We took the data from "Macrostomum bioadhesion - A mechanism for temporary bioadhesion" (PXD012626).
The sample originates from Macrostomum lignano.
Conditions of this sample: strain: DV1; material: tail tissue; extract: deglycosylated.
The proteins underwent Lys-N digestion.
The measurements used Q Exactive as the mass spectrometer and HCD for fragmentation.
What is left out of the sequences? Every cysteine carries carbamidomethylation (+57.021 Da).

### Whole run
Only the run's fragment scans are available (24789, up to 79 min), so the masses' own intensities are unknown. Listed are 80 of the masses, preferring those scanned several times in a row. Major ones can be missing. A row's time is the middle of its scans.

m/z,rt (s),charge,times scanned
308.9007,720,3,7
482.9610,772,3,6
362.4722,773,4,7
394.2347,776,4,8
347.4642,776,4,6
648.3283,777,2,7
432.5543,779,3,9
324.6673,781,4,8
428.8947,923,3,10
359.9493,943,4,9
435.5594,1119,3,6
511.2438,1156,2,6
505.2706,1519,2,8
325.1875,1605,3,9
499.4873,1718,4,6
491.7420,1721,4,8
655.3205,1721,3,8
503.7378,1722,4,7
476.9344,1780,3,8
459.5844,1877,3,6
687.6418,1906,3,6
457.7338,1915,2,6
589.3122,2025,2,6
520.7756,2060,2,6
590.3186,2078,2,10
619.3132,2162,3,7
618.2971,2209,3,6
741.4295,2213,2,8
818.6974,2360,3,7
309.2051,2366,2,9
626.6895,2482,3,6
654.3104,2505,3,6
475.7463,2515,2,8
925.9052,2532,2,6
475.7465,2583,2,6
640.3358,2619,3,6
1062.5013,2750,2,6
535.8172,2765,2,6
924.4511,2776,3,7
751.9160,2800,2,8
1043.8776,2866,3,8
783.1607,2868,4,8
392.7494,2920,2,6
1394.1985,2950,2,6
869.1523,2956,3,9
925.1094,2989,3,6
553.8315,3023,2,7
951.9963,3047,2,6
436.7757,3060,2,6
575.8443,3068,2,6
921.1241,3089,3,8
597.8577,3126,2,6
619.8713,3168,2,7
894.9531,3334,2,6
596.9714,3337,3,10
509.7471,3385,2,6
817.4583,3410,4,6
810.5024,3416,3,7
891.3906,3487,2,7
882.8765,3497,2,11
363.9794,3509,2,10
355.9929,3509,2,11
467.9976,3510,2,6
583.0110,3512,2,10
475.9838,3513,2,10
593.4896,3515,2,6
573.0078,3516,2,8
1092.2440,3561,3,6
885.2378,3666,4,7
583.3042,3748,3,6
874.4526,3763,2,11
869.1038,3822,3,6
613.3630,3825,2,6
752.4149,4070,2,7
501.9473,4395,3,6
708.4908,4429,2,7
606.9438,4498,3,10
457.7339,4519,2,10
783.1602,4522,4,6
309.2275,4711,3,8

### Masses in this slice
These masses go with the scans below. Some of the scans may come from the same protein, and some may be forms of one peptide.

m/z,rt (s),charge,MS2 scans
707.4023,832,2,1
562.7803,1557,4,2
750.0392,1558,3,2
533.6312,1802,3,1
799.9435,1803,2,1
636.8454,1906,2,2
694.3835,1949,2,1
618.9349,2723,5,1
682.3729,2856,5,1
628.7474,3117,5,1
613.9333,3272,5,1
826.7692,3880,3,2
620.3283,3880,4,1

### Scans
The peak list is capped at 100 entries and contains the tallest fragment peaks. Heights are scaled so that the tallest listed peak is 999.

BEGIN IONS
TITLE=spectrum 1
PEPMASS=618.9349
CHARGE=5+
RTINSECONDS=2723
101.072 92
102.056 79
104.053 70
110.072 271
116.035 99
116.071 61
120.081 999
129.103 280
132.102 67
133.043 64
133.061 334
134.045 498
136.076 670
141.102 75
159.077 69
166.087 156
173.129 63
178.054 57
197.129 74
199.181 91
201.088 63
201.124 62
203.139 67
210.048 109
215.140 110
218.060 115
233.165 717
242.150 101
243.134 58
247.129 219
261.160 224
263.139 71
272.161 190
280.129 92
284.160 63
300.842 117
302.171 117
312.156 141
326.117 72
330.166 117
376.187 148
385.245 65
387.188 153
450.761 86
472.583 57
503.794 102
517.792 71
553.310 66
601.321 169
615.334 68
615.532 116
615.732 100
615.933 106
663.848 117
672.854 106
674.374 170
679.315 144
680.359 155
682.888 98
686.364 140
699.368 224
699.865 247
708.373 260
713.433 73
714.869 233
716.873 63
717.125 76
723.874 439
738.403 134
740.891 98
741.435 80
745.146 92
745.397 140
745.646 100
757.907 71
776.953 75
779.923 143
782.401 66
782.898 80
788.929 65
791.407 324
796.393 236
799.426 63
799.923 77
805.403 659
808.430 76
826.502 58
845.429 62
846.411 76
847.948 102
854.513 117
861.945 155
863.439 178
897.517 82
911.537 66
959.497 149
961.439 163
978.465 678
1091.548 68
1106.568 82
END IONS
What it could be:
1) ILERLGNTHAELQTVASELDRARREAAA: 90%
Annotated peaks: {"450.761": "y8++", "300.842": "y8+++", "672.854": "y12++", "708.373": "y13++", "472.583": "y13+++", "757.907": "y14++", "808.430": "y15++", "686.364": "y19+++", "897.517": "b8+", "517.792": "b9++", "553.310": "b10++", "674.374": "b12++", "738.403": "b13++", "788.929": "b14++", "663.848": "y12-H2O++", "699.368": "y13-H2O++", "699.865": "y13-NH3++", "799.426": "y15-H2O++", "799.923": "y15-NH3++", "779.923": "b14-H2O++", "199.181": "a2+", "615.334": "prec-H2O^5", "615.532": "prec-NH3^5", "272.161": "internal-TVA", "312.156": "internal-SEL-H2O", "330.166": "internal-SEL", "387.188": "internal-VASE", "101.072": "immonium Q", "102.056": "immonium E", "110.072": "immonium H", "615.732": "prec-NH3^5 13C", "615.933": "prec-NH3^5 13C2"}

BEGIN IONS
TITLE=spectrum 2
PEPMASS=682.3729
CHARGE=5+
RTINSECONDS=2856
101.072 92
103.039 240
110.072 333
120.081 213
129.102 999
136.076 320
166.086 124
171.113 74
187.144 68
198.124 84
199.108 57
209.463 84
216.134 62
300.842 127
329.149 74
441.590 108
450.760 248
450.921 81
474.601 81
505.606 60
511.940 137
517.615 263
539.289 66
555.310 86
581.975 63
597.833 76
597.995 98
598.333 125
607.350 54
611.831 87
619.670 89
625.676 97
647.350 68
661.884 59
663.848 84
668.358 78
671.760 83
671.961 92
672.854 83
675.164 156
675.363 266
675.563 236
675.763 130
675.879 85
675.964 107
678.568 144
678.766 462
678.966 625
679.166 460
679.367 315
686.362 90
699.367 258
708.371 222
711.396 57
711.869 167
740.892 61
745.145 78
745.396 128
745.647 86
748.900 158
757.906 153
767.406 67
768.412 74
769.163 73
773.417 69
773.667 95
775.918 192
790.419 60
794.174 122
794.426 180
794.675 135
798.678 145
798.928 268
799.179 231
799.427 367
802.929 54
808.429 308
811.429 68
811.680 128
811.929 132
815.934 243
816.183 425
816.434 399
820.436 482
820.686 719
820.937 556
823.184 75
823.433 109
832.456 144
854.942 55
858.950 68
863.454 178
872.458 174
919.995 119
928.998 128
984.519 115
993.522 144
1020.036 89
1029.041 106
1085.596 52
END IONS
What it could be:
1) KSTILERLGNTHAELQTVASELDRARREAAA with an M+1 precursor: 90%
Annotated peaks: {"450.760": "y8++", "300.842": "y8+++", "672.854": "y12++", "708.371": "y13++", "757.906": "y14++", "505.606": "y14+++", "808.429": "y15++", "539.289": "y15+++", "872.458": "y16++", "581.975": "y16+++", "928.998": "y17++", "619.670": "y17+++", "993.522": "y18++", "1029.041": "y19++", "686.362": "y19+++", "216.134": "b2+", "607.350": "b11++", "675.879": "b12++", "450.921": "b12+++", "711.396": "b13++", "474.601": "b13+++", "775.918": "b14++", "517.615": "b14+++", "832.456": "b15++", "555.310": "b15+++", "597.995": "b16+++", "663.848": "y12-H2O++", "699.367": "y13-H2O++", "748.900": "y14-H2O++", "799.427": "y15-H2O++", "863.454": "y16-H2O++", "919.995": "y17-H2O++", "984.519": "y18-H2O++", "1020.036": "y19-H2O++", "198.124": "b2-H2O+", "199.108": "b2-NH3+", "767.406": "b14-NH3++", "678.568": "prec-H2O^5", "678.766": "prec-NH3^5", "101.072": "immonium Q", "110.072": "immonium H", "598.333": "b16+++ 13C", "678.966": "prec-NH3^5 13C", "679.166": "prec-NH3^5 13C2", "679.367": "prec-NH3^5 13C3"}

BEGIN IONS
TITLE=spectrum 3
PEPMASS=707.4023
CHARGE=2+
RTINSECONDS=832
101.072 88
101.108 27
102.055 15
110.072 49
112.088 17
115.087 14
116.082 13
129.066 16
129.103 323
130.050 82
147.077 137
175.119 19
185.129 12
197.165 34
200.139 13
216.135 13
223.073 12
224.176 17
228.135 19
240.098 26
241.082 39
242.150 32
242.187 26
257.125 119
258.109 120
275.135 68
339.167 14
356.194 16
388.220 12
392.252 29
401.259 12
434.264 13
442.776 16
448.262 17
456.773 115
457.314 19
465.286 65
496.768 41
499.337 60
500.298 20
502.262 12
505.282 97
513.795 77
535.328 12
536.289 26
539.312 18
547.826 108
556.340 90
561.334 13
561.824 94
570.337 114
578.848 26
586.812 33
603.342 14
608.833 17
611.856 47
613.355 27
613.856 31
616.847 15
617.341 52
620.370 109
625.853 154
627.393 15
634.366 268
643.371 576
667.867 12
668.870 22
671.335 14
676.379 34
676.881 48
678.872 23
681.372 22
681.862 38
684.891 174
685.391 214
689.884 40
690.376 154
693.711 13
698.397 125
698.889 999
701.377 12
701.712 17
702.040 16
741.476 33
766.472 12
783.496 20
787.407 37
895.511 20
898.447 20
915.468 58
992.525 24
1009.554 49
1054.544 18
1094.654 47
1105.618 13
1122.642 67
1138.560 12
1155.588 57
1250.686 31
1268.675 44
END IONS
What it could be:
1) KLTRQRENLQQ: 99%
Annotated peaks: {"147.077": "y1+", "275.135": "y2+", "388.220": "y3+", "502.262": "y4+", "787.407": "y6+", "915.468": "y7+", "536.289": "y8++", "586.812": "y9++", "242.187": "b2+", "499.337": "b4+", "627.393": "b5+", "783.496": "b6+", "392.252": "b6++", "456.773": "b7++", "513.795": "b8++", "570.337": "b9++", "634.366": "b10++", "129.066": "y1-H2O+", "130.050": "y1-NH3+", "257.125": "y2-H2O+", "258.109": "y2-NH3+", "898.447": "y7-NH3+", "1054.544": "y8-NH3+", "1155.588": "y9-NH3+", "1268.675": "y10-NH3+", "224.176": "b2-H2O+", "766.472": "b6-NH3+", "895.511": "b7-NH3+", "448.262": "b7-NH3++", "1009.554": "b8-NH3+", "505.282": "b8-NH3++", "1122.642": "b9-NH3+", "561.334": "b9-H2O++", "561.824": "b9-NH3++", "625.853": "b10-NH3++", "101.108": "a1+", "698.397": "prec-H2O++", "698.889": "prec-NH3++", "200.139": "internal-NL-CO", "228.135": "internal-NL", "242.150": "internal-LQ", "356.194": "internal-NLQ", "101.072": "immonium Q", "102.055": "immonium E", "112.088": "immonium R-NH3"}

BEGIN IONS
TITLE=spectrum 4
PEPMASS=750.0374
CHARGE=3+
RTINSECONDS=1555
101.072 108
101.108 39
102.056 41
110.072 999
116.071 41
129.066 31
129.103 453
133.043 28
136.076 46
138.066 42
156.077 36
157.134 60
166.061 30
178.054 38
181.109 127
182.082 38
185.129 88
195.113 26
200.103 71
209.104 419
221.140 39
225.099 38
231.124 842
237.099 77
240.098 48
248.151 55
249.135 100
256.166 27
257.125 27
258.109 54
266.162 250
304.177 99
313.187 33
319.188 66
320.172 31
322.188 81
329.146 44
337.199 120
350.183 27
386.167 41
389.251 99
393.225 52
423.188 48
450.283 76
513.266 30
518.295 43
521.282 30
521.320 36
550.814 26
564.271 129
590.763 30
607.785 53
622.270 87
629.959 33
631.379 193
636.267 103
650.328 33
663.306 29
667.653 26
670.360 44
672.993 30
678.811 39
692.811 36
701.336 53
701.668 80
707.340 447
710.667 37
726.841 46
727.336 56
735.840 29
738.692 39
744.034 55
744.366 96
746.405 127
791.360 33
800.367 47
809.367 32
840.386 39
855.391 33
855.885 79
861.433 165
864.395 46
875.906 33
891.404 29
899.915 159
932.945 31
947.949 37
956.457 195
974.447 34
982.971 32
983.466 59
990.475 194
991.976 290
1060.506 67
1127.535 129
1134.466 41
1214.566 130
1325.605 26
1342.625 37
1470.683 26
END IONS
What it could be:
1) KHALAQEQQSHEDDLERLT: 99%
Annotated peaks: {"389.251": "y3+", "518.295": "y4+", "631.379": "y5+", "746.405": "y6+", "861.433": "y7+", "990.475": "y8+", "1127.535": "y9+", "564.271": "y9++", "1214.566": "y10+", "607.785": "y10++", "1342.625": "y11+", "1470.683": "y12+", "735.840": "y12++", "800.367": "y13++", "864.395": "y14++", "899.915": "y15++", "956.457": "y16++", "991.976": "y17++", "1060.506": "y18++", "707.340": "y18+++", "266.162": "b2+", "337.199": "b3+", "450.283": "b4+", "521.320": "b5+", "809.367": "b14++", "102.056": "y1-H2O+", "1325.605": "y11-NH3+", "663.306": "y11-NH3++", "726.841": "y12-H2O++", "727.336": "y12-NH3++", "791.360": "y13-H2O++", "855.391": "y14-H2O++", "855.885": "y14-NH3++", "891.404": "y15-NH3++", "947.949": "y16-NH3++", "982.971": "y17-H2O++", "983.466": "y17-NH3++", "248.151": "b2-H2O+", "249.135": "b2-NH3+", "319.188": "b3-H2O+", "320.172": "b3-NH3+", "101.108": "a1+", "744.034": "prec-H2O+++", "744.366": "prec-NH3+++", "157.134": "internal-AL-CO", "181.109": "internal-HA-CO", "185.129": "internal-AL", "200.103": "internal-AQ", "209.104": "internal-HA", "225.099": "internal-SH", "240.098": "internal-QE-H2O", "256.166": "internal-ALA", "257.125": "internal-QQ", "258.109": "internal-QE", "313.187": "internal-LAQ", "322.188": "internal-HAL", "329.146": "internal-AQE", "386.167": "internal-QEQ", "393.225": "internal-HALA", "101.072": "immonium Q", "110.072": "immonium H"}

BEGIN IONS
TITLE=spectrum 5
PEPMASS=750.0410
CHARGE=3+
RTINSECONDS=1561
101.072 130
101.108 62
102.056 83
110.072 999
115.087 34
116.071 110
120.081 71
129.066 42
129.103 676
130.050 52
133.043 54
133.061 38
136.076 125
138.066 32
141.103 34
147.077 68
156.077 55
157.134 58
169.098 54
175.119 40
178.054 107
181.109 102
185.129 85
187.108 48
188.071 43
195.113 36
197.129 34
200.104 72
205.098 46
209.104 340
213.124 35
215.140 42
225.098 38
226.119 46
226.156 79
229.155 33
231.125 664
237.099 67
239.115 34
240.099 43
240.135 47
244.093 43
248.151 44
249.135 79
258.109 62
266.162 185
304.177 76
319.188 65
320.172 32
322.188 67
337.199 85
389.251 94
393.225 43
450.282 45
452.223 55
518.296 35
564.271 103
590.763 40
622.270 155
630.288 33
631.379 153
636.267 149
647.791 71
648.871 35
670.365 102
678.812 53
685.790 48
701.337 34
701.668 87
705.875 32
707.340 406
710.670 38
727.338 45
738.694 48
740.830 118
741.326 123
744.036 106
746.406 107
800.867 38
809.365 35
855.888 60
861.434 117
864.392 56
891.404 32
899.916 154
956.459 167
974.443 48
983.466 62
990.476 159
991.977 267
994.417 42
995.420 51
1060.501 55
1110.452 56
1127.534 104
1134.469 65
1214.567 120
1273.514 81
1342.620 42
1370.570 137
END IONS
The same precursor as scan 4 and at about the same time. The peaks in common include that scan's y10+, y11+, y14++, y15++, y16++, y17++, y18++ and y18+++.
What it could be:
1) KHALAQEQQSHEDDLERLT: 99%
Annotated peaks: {"389.251": "y3+", "518.296": "y4+", "631.379": "y5+", "746.406": "y6+", "861.434": "y7+", "990.476": "y8+", "1127.534": "y9+", "564.271": "y9++", "1214.567": "y10+", "1342.620": "y11+", "864.392": "y14++", "899.916": "y15++", "956.459": "y16++", "991.977": "y17++", "1060.501": "y18++", "707.340": "y18+++", "266.162": "b2+", "337.199": "b3+", "450.282": "b4+", "809.365": "b14++", "102.056": "y1-H2O+", "215.140": "y2-H2O+", "727.338": "y12-NH3++", "855.888": "y14-NH3++", "891.404": "y15-NH3++", "983.466": "y17-NH3++", "248.151": "b2-H2O+", "249.135": "b2-NH3+", "319.188": "b3-H2O+", "320.172": "b3-NH3+", "101.108": "a1+", "744.036": "prec-H2O+++", "322.188": "internal-HAL", "393.225": "internal-HALA", "101.072": "immonium Q", "110.072": "immonium H"}

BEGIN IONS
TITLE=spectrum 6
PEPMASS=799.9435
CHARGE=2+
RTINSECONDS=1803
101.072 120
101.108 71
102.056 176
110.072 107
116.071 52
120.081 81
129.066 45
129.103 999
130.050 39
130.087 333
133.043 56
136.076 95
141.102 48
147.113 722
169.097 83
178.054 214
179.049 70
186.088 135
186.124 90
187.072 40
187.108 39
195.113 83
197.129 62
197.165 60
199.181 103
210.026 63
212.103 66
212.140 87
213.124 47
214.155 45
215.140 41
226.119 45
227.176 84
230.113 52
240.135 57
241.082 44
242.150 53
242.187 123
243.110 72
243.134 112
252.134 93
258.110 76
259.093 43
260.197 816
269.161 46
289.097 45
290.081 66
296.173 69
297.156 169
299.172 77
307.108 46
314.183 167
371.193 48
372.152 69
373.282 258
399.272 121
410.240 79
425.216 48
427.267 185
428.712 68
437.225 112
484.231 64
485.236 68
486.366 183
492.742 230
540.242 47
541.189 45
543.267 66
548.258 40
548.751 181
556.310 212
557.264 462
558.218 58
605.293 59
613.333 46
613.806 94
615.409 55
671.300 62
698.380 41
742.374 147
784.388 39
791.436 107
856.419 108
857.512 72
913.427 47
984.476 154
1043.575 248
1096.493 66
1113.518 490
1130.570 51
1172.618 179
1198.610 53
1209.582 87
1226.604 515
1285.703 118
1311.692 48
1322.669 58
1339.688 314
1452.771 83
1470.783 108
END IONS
What it could be:
1) KGQLEGENQELIIK: 99%
Annotated peaks: {"147.113": "y1+", "260.197": "y2+", "373.282": "y3+", "486.366": "y4+", "615.409": "y5+", "857.512": "y7+", "1043.575": "y9+", "1172.618": "y10+", "1285.703": "y11+", "1470.783": "y13+", "186.124": "b2+", "314.183": "b3+", "427.267": "b4+", "556.310": "b5+", "613.333": "b6+", "742.374": "b7+", "856.419": "b8+", "428.712": "b8++", "984.476": "b9+", "492.742": "b9++", "1113.518": "b10+", "557.264": "b10++", "1226.604": "b11+", "613.806": "b11++", "1339.688": "b12+", "1452.771": "b13+", "129.103": "y1-H2O+", "130.087": "y1-NH3+", "242.187": "y2-H2O+", "698.380": "y12-H2O++", "169.097": "b2-NH3+", "296.173": "b3-H2O+", "297.156": "b3-NH3+", "410.240": "b4-NH3+", "484.231": "b9-NH3++", "1096.493": "b10-NH3+", "548.258": "b10-H2O++", "548.751": "b10-NH3++", "1209.582": "b11-NH3+", "605.293": "b11-NH3++", "1322.669": "b12-NH3+", "101.108": "a1+", "399.272": "a4+", "1198.610": "a11+", "1311.692": "a12+", "791.436": "prec-NH3++", "186.088": "internal-GQ", "187.072": "internal-EG", "199.181": "internal-LI-CO", "214.155": "internal-QL-CO", "215.140": "internal-LE-CO", "227.176": "internal-LI", "230.113": "internal-QE-CO", "242.150": "internal-QL", "243.110": "internal-NQ", "243.134": "internal-LE", "258.110": "internal-QE", "299.172": "internal-GQL", "371.193": "internal-QLE", "372.152": "internal-ENQ", "485.236": "internal-NQEL", "101.072": "immonium Q", "102.056": "immonium E"}

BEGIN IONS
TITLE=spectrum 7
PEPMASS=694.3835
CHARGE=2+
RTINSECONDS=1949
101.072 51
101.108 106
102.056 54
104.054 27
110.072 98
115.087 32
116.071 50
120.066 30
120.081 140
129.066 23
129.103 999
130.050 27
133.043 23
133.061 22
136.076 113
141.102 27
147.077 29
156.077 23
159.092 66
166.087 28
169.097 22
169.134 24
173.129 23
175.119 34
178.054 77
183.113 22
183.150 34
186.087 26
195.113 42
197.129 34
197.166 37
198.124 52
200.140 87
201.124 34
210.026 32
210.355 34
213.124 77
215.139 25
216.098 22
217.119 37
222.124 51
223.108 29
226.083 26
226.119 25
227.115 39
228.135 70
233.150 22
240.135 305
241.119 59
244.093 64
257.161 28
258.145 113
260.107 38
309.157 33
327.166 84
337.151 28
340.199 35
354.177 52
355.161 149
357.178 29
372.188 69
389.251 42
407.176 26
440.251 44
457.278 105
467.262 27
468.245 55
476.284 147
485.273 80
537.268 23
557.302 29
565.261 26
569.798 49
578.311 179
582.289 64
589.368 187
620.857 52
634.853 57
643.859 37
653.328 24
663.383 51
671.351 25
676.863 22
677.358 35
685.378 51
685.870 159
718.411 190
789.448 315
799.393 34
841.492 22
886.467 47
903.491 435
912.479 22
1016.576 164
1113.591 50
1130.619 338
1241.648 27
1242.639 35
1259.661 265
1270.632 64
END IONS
What it could be:
1) KENLNAEISRIT: 99%
Annotated peaks: {"120.066": "y1+", "233.150": "y2+", "389.251": "y3+", "476.284": "y4+", "589.368": "y5+", "718.411": "y6+", "789.448": "y7+", "903.491": "y8+", "1016.576": "y9+", "1130.619": "y10+", "1259.661": "y11+", "258.145": "b2+", "372.188": "b3+", "485.273": "b4+", "799.393": "b7+", "912.479": "b8+", "578.311": "b10++", "634.853": "b11++", "102.056": "y1-H2O+", "215.139": "y2-H2O+", "886.467": "y8-NH3+", "1113.591": "y10-NH3+", "557.302": "y10-NH3++", "1241.648": "y11-H2O+", "1242.639": "y11-NH3+", "240.135": "b2-H2O+", "241.119": "b2-NH3+", "354.177": "b3-H2O+", "355.161": "b3-NH3+", "467.262": "b4-H2O+", "468.245": "b4-NH3+", "582.289": "b5-NH3+", "653.328": "b6-NH3+", "327.166": "b6-NH3++", "569.798": "b10-NH3++", "101.108": "a1+", "457.278": "a4+", "685.378": "prec-H2O++", "685.870": "prec-NH3++", "173.129": "internal-IS-CO", "183.113": "internal-IS-H2O", "186.087": "internal-NA", "200.140": "internal-NL-CO", "201.124": "internal-IS", "216.098": "internal-EN-CO", "226.083": "internal-EN-H2O", "228.135": "internal-NL", "244.093": "internal-EN", "357.178": "internal-ENL"}

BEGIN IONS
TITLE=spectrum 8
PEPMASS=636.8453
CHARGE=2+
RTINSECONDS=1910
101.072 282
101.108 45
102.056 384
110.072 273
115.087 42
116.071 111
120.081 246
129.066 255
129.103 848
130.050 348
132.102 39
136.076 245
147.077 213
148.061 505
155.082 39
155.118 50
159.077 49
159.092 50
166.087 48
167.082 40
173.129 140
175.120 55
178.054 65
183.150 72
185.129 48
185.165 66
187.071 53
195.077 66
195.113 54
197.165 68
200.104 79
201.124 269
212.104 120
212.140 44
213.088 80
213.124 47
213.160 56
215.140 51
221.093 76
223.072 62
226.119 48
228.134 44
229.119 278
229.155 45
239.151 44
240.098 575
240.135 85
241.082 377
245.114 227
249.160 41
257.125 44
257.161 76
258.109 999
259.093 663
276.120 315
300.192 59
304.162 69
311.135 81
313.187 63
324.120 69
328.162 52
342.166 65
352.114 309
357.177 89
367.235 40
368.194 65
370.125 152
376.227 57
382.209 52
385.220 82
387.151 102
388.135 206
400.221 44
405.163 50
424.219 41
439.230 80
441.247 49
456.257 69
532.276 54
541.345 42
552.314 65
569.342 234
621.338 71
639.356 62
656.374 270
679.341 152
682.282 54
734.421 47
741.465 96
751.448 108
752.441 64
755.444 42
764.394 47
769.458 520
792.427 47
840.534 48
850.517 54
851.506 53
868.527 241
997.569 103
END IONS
What it could be:
1) KQQALSIVEQE: 99%
Annotated peaks: {"148.061": "y1+", "276.120": "y2+", "405.163": "y3+", "257.161": "b2+", "385.220": "b3+", "456.257": "b4+", "569.342": "b5+", "656.374": "b6+", "769.458": "b7+", "868.527": "b8+", "997.569": "b9+", "130.050": "y1-H2O+", "258.109": "y2-H2O+", "259.093": "y2-NH3+", "387.151": "y3-H2O+", "388.135": "y3-NH3+", "239.151": "b2-H2O+", "240.135": "b2-NH3+", "368.194": "b3-NH3+", "439.230": "b4-NH3+", "552.314": "b5-NH3+", "751.448": "b7-H2O+", "376.227": "b7-H2O++", "850.517": "b8-H2O+", "851.506": "b8-NH3+", "101.108": "a1+", "541.345": "a5+", "741.465": "a7+", "840.534": "a8+", "300.192": "internal-SIV", "313.187": "internal-QAL", "328.162": "internal-QQA", "357.177": "internal-VEQ", "400.221": "internal-QALS", "441.247": "internal-QQAL", "101.072": "immonium Q", "102.056": "immonium E"}

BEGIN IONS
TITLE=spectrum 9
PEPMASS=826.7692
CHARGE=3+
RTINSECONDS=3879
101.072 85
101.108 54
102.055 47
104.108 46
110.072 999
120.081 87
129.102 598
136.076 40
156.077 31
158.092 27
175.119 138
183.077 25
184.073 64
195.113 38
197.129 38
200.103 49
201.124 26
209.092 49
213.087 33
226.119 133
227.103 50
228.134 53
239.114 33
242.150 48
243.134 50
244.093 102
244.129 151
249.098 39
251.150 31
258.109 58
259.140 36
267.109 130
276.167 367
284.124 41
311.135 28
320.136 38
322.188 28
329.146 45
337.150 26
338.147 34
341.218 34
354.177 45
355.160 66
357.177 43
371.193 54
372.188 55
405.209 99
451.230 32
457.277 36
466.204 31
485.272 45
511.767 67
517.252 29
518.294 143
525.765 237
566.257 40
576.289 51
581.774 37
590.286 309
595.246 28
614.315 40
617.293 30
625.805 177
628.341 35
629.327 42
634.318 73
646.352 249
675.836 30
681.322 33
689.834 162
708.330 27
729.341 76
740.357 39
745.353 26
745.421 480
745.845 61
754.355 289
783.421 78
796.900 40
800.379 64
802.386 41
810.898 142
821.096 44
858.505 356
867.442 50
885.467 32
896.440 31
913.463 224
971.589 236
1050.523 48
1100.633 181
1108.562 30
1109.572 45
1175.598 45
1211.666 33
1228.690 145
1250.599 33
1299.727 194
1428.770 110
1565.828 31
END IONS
What it could be:
1) KDQLEDALHEAQELIVQLETR: 99%
Annotated peaks: {"175.119": "y1+", "276.167": "y2+", "405.209": "y3+", "518.294": "y4+", "646.352": "y5+", "745.421": "y6+", "858.505": "y7+", "971.589": "y8+", "1100.633": "y9+", "1228.690": "y10+", "1299.727": "y11+", "1428.770": "y12+", "1565.828": "y13+", "783.421": "y13++", "1175.598": "y20++", "244.129": "b2+", "372.188": "b3+", "485.272": "b4+", "614.315": "b5+", "729.341": "b6+", "800.379": "b7+", "913.463": "b8+", "1050.523": "b9+", "525.765": "b9++", "590.286": "b10++", "1250.599": "b11+", "625.805": "b11++", "689.834": "b12++", "754.355": "b13++", "810.898": "b14++", "867.442": "b15++", "158.092": "y1-NH3+", "259.140": "y2-NH3+", "628.341": "y5-H2O+", "629.327": "y5-NH3+", "1211.666": "y10-NH3+", "1109.572": "y19-NH3++", "226.119": "b2-H2O+", "227.103": "b2-NH3+", "354.177": "b3-H2O+", "355.160": "b3-NH3+", "896.440": "b8-NH3+", "517.252": "b9-NH3++", "581.774": "b10-NH3++", "617.293": "b11-NH3++", "681.322": "b12-NH3++", "745.353": "b13-H2O++", "745.845": "b13-NH3++", "802.386": "b14-NH3++", "101.108": "a1+", "457.277": "a4+", "885.467": "a8+", "821.096": "prec-NH3+++", "200.103": "internal-AQ", "228.134": "internal-VQ", "239.114": "internal-HE-CO", "242.150": "internal-QL", "243.134": "internal-LE", "244.093": "internal-DQ", "249.098": "internal-HE-H2O", "251.150": "internal-LH", "258.109": "internal-QE", "267.109": "internal-HE", "311.135": "internal-EAQ-H2O", "320.136": "internal-HEA-H2O", "322.188": "internal-ALH", "329.146": "internal-EAQ", "338.147": "internal-HEA", "341.218": "internal-IVQ", "357.177": "internal-DQL", "371.193": "internal-QLE", "451.230": "internal-ALHE", "466.204": "internal-HEAQ", "101.072": "immonium Q", "102.055": "immonium E", "110.072": "immonium H"}

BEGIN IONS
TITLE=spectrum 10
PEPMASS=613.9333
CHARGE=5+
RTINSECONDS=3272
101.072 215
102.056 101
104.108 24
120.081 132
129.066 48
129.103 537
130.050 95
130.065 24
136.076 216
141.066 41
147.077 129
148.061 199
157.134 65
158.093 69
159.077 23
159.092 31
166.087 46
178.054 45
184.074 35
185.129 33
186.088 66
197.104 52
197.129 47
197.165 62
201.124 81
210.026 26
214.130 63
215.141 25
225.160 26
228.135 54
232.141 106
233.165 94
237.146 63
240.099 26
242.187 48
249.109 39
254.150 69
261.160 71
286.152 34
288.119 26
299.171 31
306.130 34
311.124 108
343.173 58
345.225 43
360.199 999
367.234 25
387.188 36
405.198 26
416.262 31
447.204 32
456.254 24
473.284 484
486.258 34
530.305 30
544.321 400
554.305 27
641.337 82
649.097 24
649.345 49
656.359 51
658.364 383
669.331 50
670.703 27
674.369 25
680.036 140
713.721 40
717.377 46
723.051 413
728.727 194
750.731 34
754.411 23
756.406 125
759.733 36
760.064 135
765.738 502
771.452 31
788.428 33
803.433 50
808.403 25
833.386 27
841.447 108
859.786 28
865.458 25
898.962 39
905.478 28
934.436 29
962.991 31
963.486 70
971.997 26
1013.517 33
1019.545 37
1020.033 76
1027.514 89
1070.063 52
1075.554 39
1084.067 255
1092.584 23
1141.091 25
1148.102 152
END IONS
What it could be:
1) KLEDELQSINRERLELAEQLNAIGRQ: 90%
Annotated peaks: {"147.077": "y1+", "360.199": "y3+", "473.284": "y4+", "237.146": "y4++", "544.321": "y5+", "658.364": "y6+", "771.452": "y7+", "670.703": "y17+++", "242.187": "b2+", "486.258": "b4+", "656.359": "b16+++", "1019.545": "b17++", "680.036": "b17+++", "1084.067": "b18++", "723.051": "b18+++", "1148.102": "b19++", "765.738": "b19+++", "803.433": "b20+++", "841.447": "b21+++", "129.066": "y1-H2O+", "130.050": "y1-NH3+", "286.152": "y2-NH3+", "343.173": "y3-NH3+", "456.254": "y4-NH3+", "641.337": "y6-NH3+", "225.160": "b2-NH3+", "1075.554": "b18-NH3++", "157.134": "internal-LA-CO", "158.093": "internal-NA-CO", "185.129": "internal-LA", "186.088": "internal-NA", "201.124": "internal-SI", "214.130": "internal-GR", "228.135": "internal-IN", "299.171": "internal-LNA", "101.072": "immonium Q", "102.056": "immonium E"}

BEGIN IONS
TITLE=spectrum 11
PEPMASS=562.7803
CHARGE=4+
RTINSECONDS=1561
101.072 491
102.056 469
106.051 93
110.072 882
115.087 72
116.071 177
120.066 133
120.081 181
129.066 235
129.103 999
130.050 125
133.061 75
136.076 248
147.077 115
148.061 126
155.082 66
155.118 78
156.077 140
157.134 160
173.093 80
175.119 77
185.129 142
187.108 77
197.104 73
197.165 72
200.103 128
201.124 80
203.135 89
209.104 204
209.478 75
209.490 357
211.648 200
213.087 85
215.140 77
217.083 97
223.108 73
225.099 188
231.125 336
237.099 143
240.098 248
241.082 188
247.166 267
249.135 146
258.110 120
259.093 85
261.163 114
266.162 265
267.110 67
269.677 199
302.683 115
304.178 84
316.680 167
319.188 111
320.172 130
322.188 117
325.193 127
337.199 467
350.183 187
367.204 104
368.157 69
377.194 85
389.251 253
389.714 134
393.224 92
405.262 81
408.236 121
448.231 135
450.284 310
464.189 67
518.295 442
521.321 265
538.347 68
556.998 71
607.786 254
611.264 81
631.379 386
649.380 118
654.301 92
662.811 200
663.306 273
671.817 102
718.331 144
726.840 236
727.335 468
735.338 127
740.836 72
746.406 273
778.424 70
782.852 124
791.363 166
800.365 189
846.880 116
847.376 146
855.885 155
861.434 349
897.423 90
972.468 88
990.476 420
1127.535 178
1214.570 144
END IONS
Same neutral mass as scan 4, in a different charge state and at about the same time. Recurring here: scan 4's y5+, y6+, y7+, y8+, y9+, y10+, y10++ and y13++.
What it could be:
1) KHALAQEQQSHEDDLERLT: 99%
Annotated peaks: {"120.066": "y1+", "389.251": "y3+", "518.295": "y4+", "631.379": "y5+", "746.406": "y6+", "861.434": "y7+", "990.476": "y8+", "1127.535": "y9+", "1214.570": "y10+", "607.786": "y10++", "671.817": "y11++", "800.365": "y13++", "266.162": "b2+", "337.199": "b3+", "450.284": "b4+", "521.321": "b5+", "261.163": "b5++", "649.380": "b6+", "325.193": "b6++", "778.424": "b7+", "389.714": "b7++", "102.056": "y1-H2O+", "215.140": "y2-H2O+", "972.468": "y8-H2O+", "662.811": "y11-H2O++", "663.306": "y11-NH3++", "726.840": "y12-H2O++", "727.335": "y12-NH3++", "791.363": "y13-H2O++", "855.885": "y14-NH3++", "249.135": "b2-NH3+", "319.188": "b3-H2O+", "320.172": "b3-NH3+", "316.680": "b6-NH3++", "157.134": "internal-AL-CO", "185.129": "internal-AL", "197.104": "internal-SH-CO", "200.103": "internal-AQ", "209.104": "internal-HA", "225.099": "internal-SH", "240.098": "internal-QE-H2O", "258.110": "internal-QE", "267.110": "internal-HE", "322.188": "internal-HAL", "393.224": "internal-HALA", "101.072": "immonium Q", "110.072": "immonium H"}

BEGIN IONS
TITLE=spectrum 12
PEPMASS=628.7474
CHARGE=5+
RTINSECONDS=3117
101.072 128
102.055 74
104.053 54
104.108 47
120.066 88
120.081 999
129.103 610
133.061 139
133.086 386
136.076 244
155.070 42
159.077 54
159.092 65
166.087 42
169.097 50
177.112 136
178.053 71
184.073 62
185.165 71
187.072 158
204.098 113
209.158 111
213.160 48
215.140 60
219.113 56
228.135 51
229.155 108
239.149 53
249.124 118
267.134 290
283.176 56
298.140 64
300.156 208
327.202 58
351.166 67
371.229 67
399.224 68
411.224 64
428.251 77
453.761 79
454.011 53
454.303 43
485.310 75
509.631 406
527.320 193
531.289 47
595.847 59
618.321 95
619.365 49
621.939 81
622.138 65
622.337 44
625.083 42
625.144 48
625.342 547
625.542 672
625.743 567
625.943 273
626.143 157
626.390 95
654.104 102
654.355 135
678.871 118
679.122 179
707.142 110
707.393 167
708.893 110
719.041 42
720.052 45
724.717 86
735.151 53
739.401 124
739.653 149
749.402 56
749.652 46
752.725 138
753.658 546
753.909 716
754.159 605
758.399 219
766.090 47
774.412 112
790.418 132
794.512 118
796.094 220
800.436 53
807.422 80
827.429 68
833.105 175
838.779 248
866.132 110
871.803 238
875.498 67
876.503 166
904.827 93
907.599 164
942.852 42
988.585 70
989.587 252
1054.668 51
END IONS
What it could be:
1) KGELVVQLTACEREIRRLGELASGLRAD: 90%
Annotated peaks: {"531.289": "y5+", "618.321": "y6+", "509.631": "y14+++", "724.717": "y19+++", "758.399": "y20+++", "796.094": "y21+++", "838.779": "y22+++", "871.803": "y23+++", "904.827": "y24+++", "428.251": "b4+", "527.320": "b5+", "626.390": "b6+", "807.422": "b14++", "187.072": "y2-H2O+", "169.097": "b2-NH3+", "298.140": "b3-NH3+", "411.224": "b4-NH3+", "625.144": "prec-H2O^5", "625.342": "prec-NH3^5", "300.156": "internal-GEL", "327.202": "internal-VVQ", "399.224": "internal-GELV", "101.072": "immonium Q", "102.055": "immonium E", "625.542": "prec-NH3^5 13C", "625.743": "prec-NH3^5 13C2", "625.943": "prec-NH3^5 13C3"}

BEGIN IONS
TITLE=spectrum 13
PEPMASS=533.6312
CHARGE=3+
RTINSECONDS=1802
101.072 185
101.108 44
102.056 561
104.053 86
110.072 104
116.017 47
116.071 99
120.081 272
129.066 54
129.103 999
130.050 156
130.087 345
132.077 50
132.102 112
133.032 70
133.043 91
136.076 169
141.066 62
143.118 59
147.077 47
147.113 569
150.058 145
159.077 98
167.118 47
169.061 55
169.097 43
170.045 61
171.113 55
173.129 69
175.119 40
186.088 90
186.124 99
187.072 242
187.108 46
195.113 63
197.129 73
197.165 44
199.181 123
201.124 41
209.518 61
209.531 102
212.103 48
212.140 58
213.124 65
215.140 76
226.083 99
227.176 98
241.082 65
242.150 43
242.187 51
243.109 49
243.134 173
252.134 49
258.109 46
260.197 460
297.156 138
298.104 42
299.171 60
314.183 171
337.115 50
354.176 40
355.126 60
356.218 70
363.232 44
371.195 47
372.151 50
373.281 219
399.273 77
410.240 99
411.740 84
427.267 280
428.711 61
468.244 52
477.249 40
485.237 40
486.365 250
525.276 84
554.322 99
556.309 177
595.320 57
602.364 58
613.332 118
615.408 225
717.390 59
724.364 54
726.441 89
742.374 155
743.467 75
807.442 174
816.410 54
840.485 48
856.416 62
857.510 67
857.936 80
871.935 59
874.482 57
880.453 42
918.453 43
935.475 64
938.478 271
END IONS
The same neutral mass as scan 6, at another charge and at about the same time. Shared peaks include scan 6's b8+, b8++, y1+, y2+, y3+, y4+, y5+ and y7+.
What it could be:
1) KGQLEGENQELIIK: 99%
Annotated peaks: {"147.113": "y1+", "260.197": "y2+", "373.281": "y3+", "486.365": "y4+", "615.408": "y5+", "743.467": "y6+", "857.510": "y7+", "186.124": "b2+", "314.183": "b3+", "427.267": "b4+", "556.309": "b5+", "613.332": "b6+", "742.374": "b7+", "856.416": "b8+", "428.711": "b8++", "129.103": "y1-H2O+", "130.087": "y1-NH3+", "242.187": "y2-H2O+", "726.441": "y6-NH3+", "363.232": "y6-H2O++", "840.485": "y7-NH3+", "169.097": "b2-NH3+", "297.156": "b3-NH3+", "410.240": "b4-NH3+", "595.320": "b6-H2O+", "724.364": "b7-H2O+", "101.108": "a1+", "399.273": "a4+", "299.171": "internal-GQL", "356.218": "internal-ELI", "371.195": "internal-QLE", "372.151": "internal-ENQ", "485.237": "internal-NQEL", "101.072": "immonium Q", "102.056": "immonium E"}

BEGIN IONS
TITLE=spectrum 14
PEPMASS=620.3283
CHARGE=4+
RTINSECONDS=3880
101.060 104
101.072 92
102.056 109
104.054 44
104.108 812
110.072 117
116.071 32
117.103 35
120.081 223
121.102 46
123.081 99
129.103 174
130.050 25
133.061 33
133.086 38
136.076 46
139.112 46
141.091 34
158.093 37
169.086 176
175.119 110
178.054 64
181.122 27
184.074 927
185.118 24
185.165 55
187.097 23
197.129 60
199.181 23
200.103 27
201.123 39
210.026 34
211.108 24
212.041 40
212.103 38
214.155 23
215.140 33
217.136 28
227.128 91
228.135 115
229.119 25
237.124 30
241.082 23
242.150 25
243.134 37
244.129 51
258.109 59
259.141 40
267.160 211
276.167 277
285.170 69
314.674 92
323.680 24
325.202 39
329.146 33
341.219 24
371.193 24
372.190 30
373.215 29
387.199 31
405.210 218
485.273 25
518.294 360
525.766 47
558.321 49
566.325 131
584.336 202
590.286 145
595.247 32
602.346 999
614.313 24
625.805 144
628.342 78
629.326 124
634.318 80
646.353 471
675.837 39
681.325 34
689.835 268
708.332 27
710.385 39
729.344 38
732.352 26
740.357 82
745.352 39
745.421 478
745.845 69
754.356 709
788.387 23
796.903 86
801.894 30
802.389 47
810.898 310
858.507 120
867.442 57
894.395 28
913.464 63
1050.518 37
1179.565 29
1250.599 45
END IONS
Same neutral mass as scan 9, at another charge and at about the same time. Recurring here: that scan's b15++, y1+, y2+, y3+, y4+, y5+, y6+ and y7+.
What it could be:
1) KDQLEDALHEAQELIVQLETR: 99%
Annotated peaks: {"175.119": "y1+", "276.167": "y2+", "405.210": "y3+", "518.294": "y4+", "646.353": "y5+", "323.680": "y5++", "745.421": "y6+", "373.215": "y6++", "858.507": "y7+", "244.129": "b2+", "372.190": "b3+", "485.273": "b4+", "614.313": "b5+", "729.344": "b6+", "913.464": "b8+", "1050.518": "b9+", "525.766": "b9++", "1179.565": "b10+", "590.286": "b10++", "1250.599": "b11+", "625.805": "b11++", "689.835": "b12++", "754.356": "b13++", "810.898": "b14++", "867.442": "b15++", "158.093": "y1-NH3+", "259.141": "y2-NH3+", "387.199": "y3-H2O+", "628.342": "y5-H2O+", "629.326": "y5-NH3+", "314.674": "y5-H2O++", "681.325": "b12-NH3++", "745.352": "b13-H2O++", "745.845": "b13-NH3++", "801.894": "b14-H2O++", "802.389": "b14-NH3++", "200.103": "internal-AQ", "214.155": "internal-QL-CO", "215.140": "internal-LE-CO", "228.135": "internal-VQ", "242.150": "internal-QL", "243.134": "internal-LE", "258.109": "internal-QE", "329.146": "internal-EAQ", "341.219": "internal-IVQ", "371.193": "internal-QLE", "101.072": "immonium Q", "102.056": "immonium E", "110.072": "immonium H"}

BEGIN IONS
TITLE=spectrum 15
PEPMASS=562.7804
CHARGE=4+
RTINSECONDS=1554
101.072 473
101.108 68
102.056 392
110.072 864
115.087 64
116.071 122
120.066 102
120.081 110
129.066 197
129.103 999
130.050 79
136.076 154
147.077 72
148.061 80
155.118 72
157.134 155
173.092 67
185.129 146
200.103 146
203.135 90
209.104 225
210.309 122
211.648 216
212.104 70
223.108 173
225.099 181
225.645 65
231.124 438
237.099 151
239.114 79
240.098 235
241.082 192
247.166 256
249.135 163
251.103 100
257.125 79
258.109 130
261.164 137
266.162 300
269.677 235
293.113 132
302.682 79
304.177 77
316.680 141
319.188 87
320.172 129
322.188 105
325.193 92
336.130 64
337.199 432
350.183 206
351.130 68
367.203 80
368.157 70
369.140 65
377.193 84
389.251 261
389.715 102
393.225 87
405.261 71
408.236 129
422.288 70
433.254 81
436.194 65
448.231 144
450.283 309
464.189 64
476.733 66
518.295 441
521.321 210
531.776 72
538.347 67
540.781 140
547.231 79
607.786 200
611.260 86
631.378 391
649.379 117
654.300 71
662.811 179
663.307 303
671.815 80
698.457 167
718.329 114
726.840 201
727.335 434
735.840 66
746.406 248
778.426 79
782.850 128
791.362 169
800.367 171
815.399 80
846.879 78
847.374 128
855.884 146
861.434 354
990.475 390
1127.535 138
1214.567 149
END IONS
The same precursor as scan 11 and at about the same time. The peaks in common include that scan's y6+, y7+, y8+, y9+, y10+, y10++, y11++ and y13++.
What it could be:
1) KHALAQEQQSHEDDLERLT: 99%
Annotated peaks: {"120.066": "y1+", "389.251": "y3+", "518.295": "y4+", "631.378": "y5+", "746.406": "y6+", "861.434": "y7+", "990.475": "y8+", "1127.535": "y9+", "1214.567": "y10+", "607.786": "y10++", "671.815": "y11++", "735.840": "y12++", "800.367": "y13++", "266.162": "b2+", "337.199": "b3+", "450.283": "b4+", "225.645": "b4++", "521.321": "b5+", "261.164": "b5++", "649.379": "b6+", "325.193": "b6++", "778.426": "b7+", "389.715": "b7++", "102.056": "y1-H2O+", "662.811": "y11-H2O++", "663.307": "y11-NH3++", "726.840": "y12-H2O++", "727.335": "y12-NH3++", "791.362": "y13-H2O++", "855.884": "y14-NH3++", "249.135": "b2-NH3+", "319.188": "b3-H2O+", "320.172": "b3-NH3+", "433.254": "b4-NH3+", "316.680": "b6-NH3++", "101.108": "a1+", "422.288": "a4+", "157.134": "internal-AL-CO", "185.129": "internal-AL", "200.103": "internal-AQ", "209.104": "internal-HA", "225.099": "internal-SH", "240.098": "internal-QE-H2O", "257.125": "internal-QQ", "258.109": "internal-QE", "322.188": "internal-HAL", "393.225": "internal-HALA", "101.072": "immonium Q", "110.072": "immonium H"}

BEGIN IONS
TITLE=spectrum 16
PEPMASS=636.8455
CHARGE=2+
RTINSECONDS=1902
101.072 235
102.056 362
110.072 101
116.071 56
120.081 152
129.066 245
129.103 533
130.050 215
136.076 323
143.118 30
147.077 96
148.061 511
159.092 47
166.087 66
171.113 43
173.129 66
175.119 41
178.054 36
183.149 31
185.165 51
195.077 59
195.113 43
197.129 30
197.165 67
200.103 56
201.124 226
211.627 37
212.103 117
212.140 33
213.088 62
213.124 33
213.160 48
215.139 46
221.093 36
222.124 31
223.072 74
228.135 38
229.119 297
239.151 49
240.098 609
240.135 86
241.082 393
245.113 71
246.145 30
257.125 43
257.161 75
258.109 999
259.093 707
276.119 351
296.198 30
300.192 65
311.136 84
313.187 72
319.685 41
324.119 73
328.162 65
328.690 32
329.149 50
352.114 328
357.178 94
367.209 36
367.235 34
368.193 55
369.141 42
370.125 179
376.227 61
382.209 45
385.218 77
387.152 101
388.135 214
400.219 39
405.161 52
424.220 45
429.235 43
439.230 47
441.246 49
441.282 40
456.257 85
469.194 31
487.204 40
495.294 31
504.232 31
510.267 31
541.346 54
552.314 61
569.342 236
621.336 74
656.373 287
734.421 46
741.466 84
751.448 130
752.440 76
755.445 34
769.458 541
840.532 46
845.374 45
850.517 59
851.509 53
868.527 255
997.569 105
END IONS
Same precursor as scan 8 and at about the same time. Shared peaks include that scan's b5+, b6+, b7+, b8+, b9+, y1+, y2+ and y3+.
What it could be:
1) KQQALSIVEQE: 99%
Annotated peaks: {"148.061": "y1+", "276.119": "y2+", "405.161": "y3+", "504.232": "y4+", "257.161": "b2+", "385.218": "b3+", "456.257": "b4+", "569.342": "b5+", "656.373": "b6+", "328.690": "b6++", "769.458": "b7+", "868.527": "b8+", "997.569": "b9+", "130.050": "y1-H2O+", "258.109": "y2-H2O+", "259.093": "y2-NH3+", "387.152": "y3-H2O+", "388.135": "y3-NH3+", "487.204": "y4-NH3+", "239.151": "b2-H2O+", "240.135": "b2-NH3+", "367.209": "b3-H2O+", "368.193": "b3-NH3+", "439.230": "b4-NH3+", "552.314": "b5-NH3+", "319.685": "b6-H2O++", "751.448": "b7-H2O+", "376.227": "b7-H2O++", "850.517": "b8-H2O+", "541.346": "a5+", "741.466": "a7+", "840.532": "a8+", "173.129": "internal-LS-CO", "185.165": "internal-IV-CO", "200.103": "internal-QA", "201.124": "internal-LS", "213.160": "internal-IV", "229.119": "internal-VE", "257.125": "internal-QQ", "300.192": "internal-SIV", "313.187": "internal-QAL", "328.162": "internal-QQA", "357.178": "internal-VEQ", "400.219": "internal-QALS", "429.235": "internal-SIVE", "441.246": "internal-QQAL", "101.072": "immonium Q", "102.056": "immonium E"}

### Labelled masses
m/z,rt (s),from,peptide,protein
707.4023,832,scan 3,KLTRQRENLQQ,Rootletin (A0A267F2Q1)
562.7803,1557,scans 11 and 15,KHALAQEQQSHEDDLERLT,Rootletin (A0A267F2Q1)
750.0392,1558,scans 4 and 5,KHALAQEQQSHEDDLERLT,Rootletin (A0A267F2Q1)
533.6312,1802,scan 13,KGQLEGENQELIIK,Rootletin (A0A267F2Q1)
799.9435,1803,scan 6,KGQLEGENQELIIK,Rootletin (A0A267F2Q1)
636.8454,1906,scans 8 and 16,KQQALSIVEQE,Rootletin (A0A267F2Q1)
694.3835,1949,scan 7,KENLNAEISRIT,Rootletin (A0A267F2Q1)
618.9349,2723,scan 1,ILERLGNTHAELQTVASELDRARREAAA,Rootletin (A0A267F2Q1)
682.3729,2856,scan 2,KSTILERLGNTHAELQTVASELDRARREAAA with an M+1 precursor,Rootletin (A0A267F2Q1)
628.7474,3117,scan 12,KGELVVQLTACEREIRRLGELASGLRAD,Rootletin (A0A267F2Q1)
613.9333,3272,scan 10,KLEDELQSINRERLELAEQLNAIGRQ,Rootletin (A0A267F2Q1)
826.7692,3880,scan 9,KDQLEDALHEAQELIVQLETR,Rootletin (A0A267F2Q1)
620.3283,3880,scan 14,KDQLEDALHEAQELIVQLETR,Rootletin (A0A267F2Q1)

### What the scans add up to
- Scans 1, 2, 3, 4, 5, 6, 7, 8, 9, 10, 11, 12, 13, 14, 15 and 16: 10 peptides of Rootletin (BOX15_Mlig001435g3, A0A267F2Q1). These scans cover residues 720-745, 781-855, 864-874, 884-902 and 963-1004 of its 2032 residues.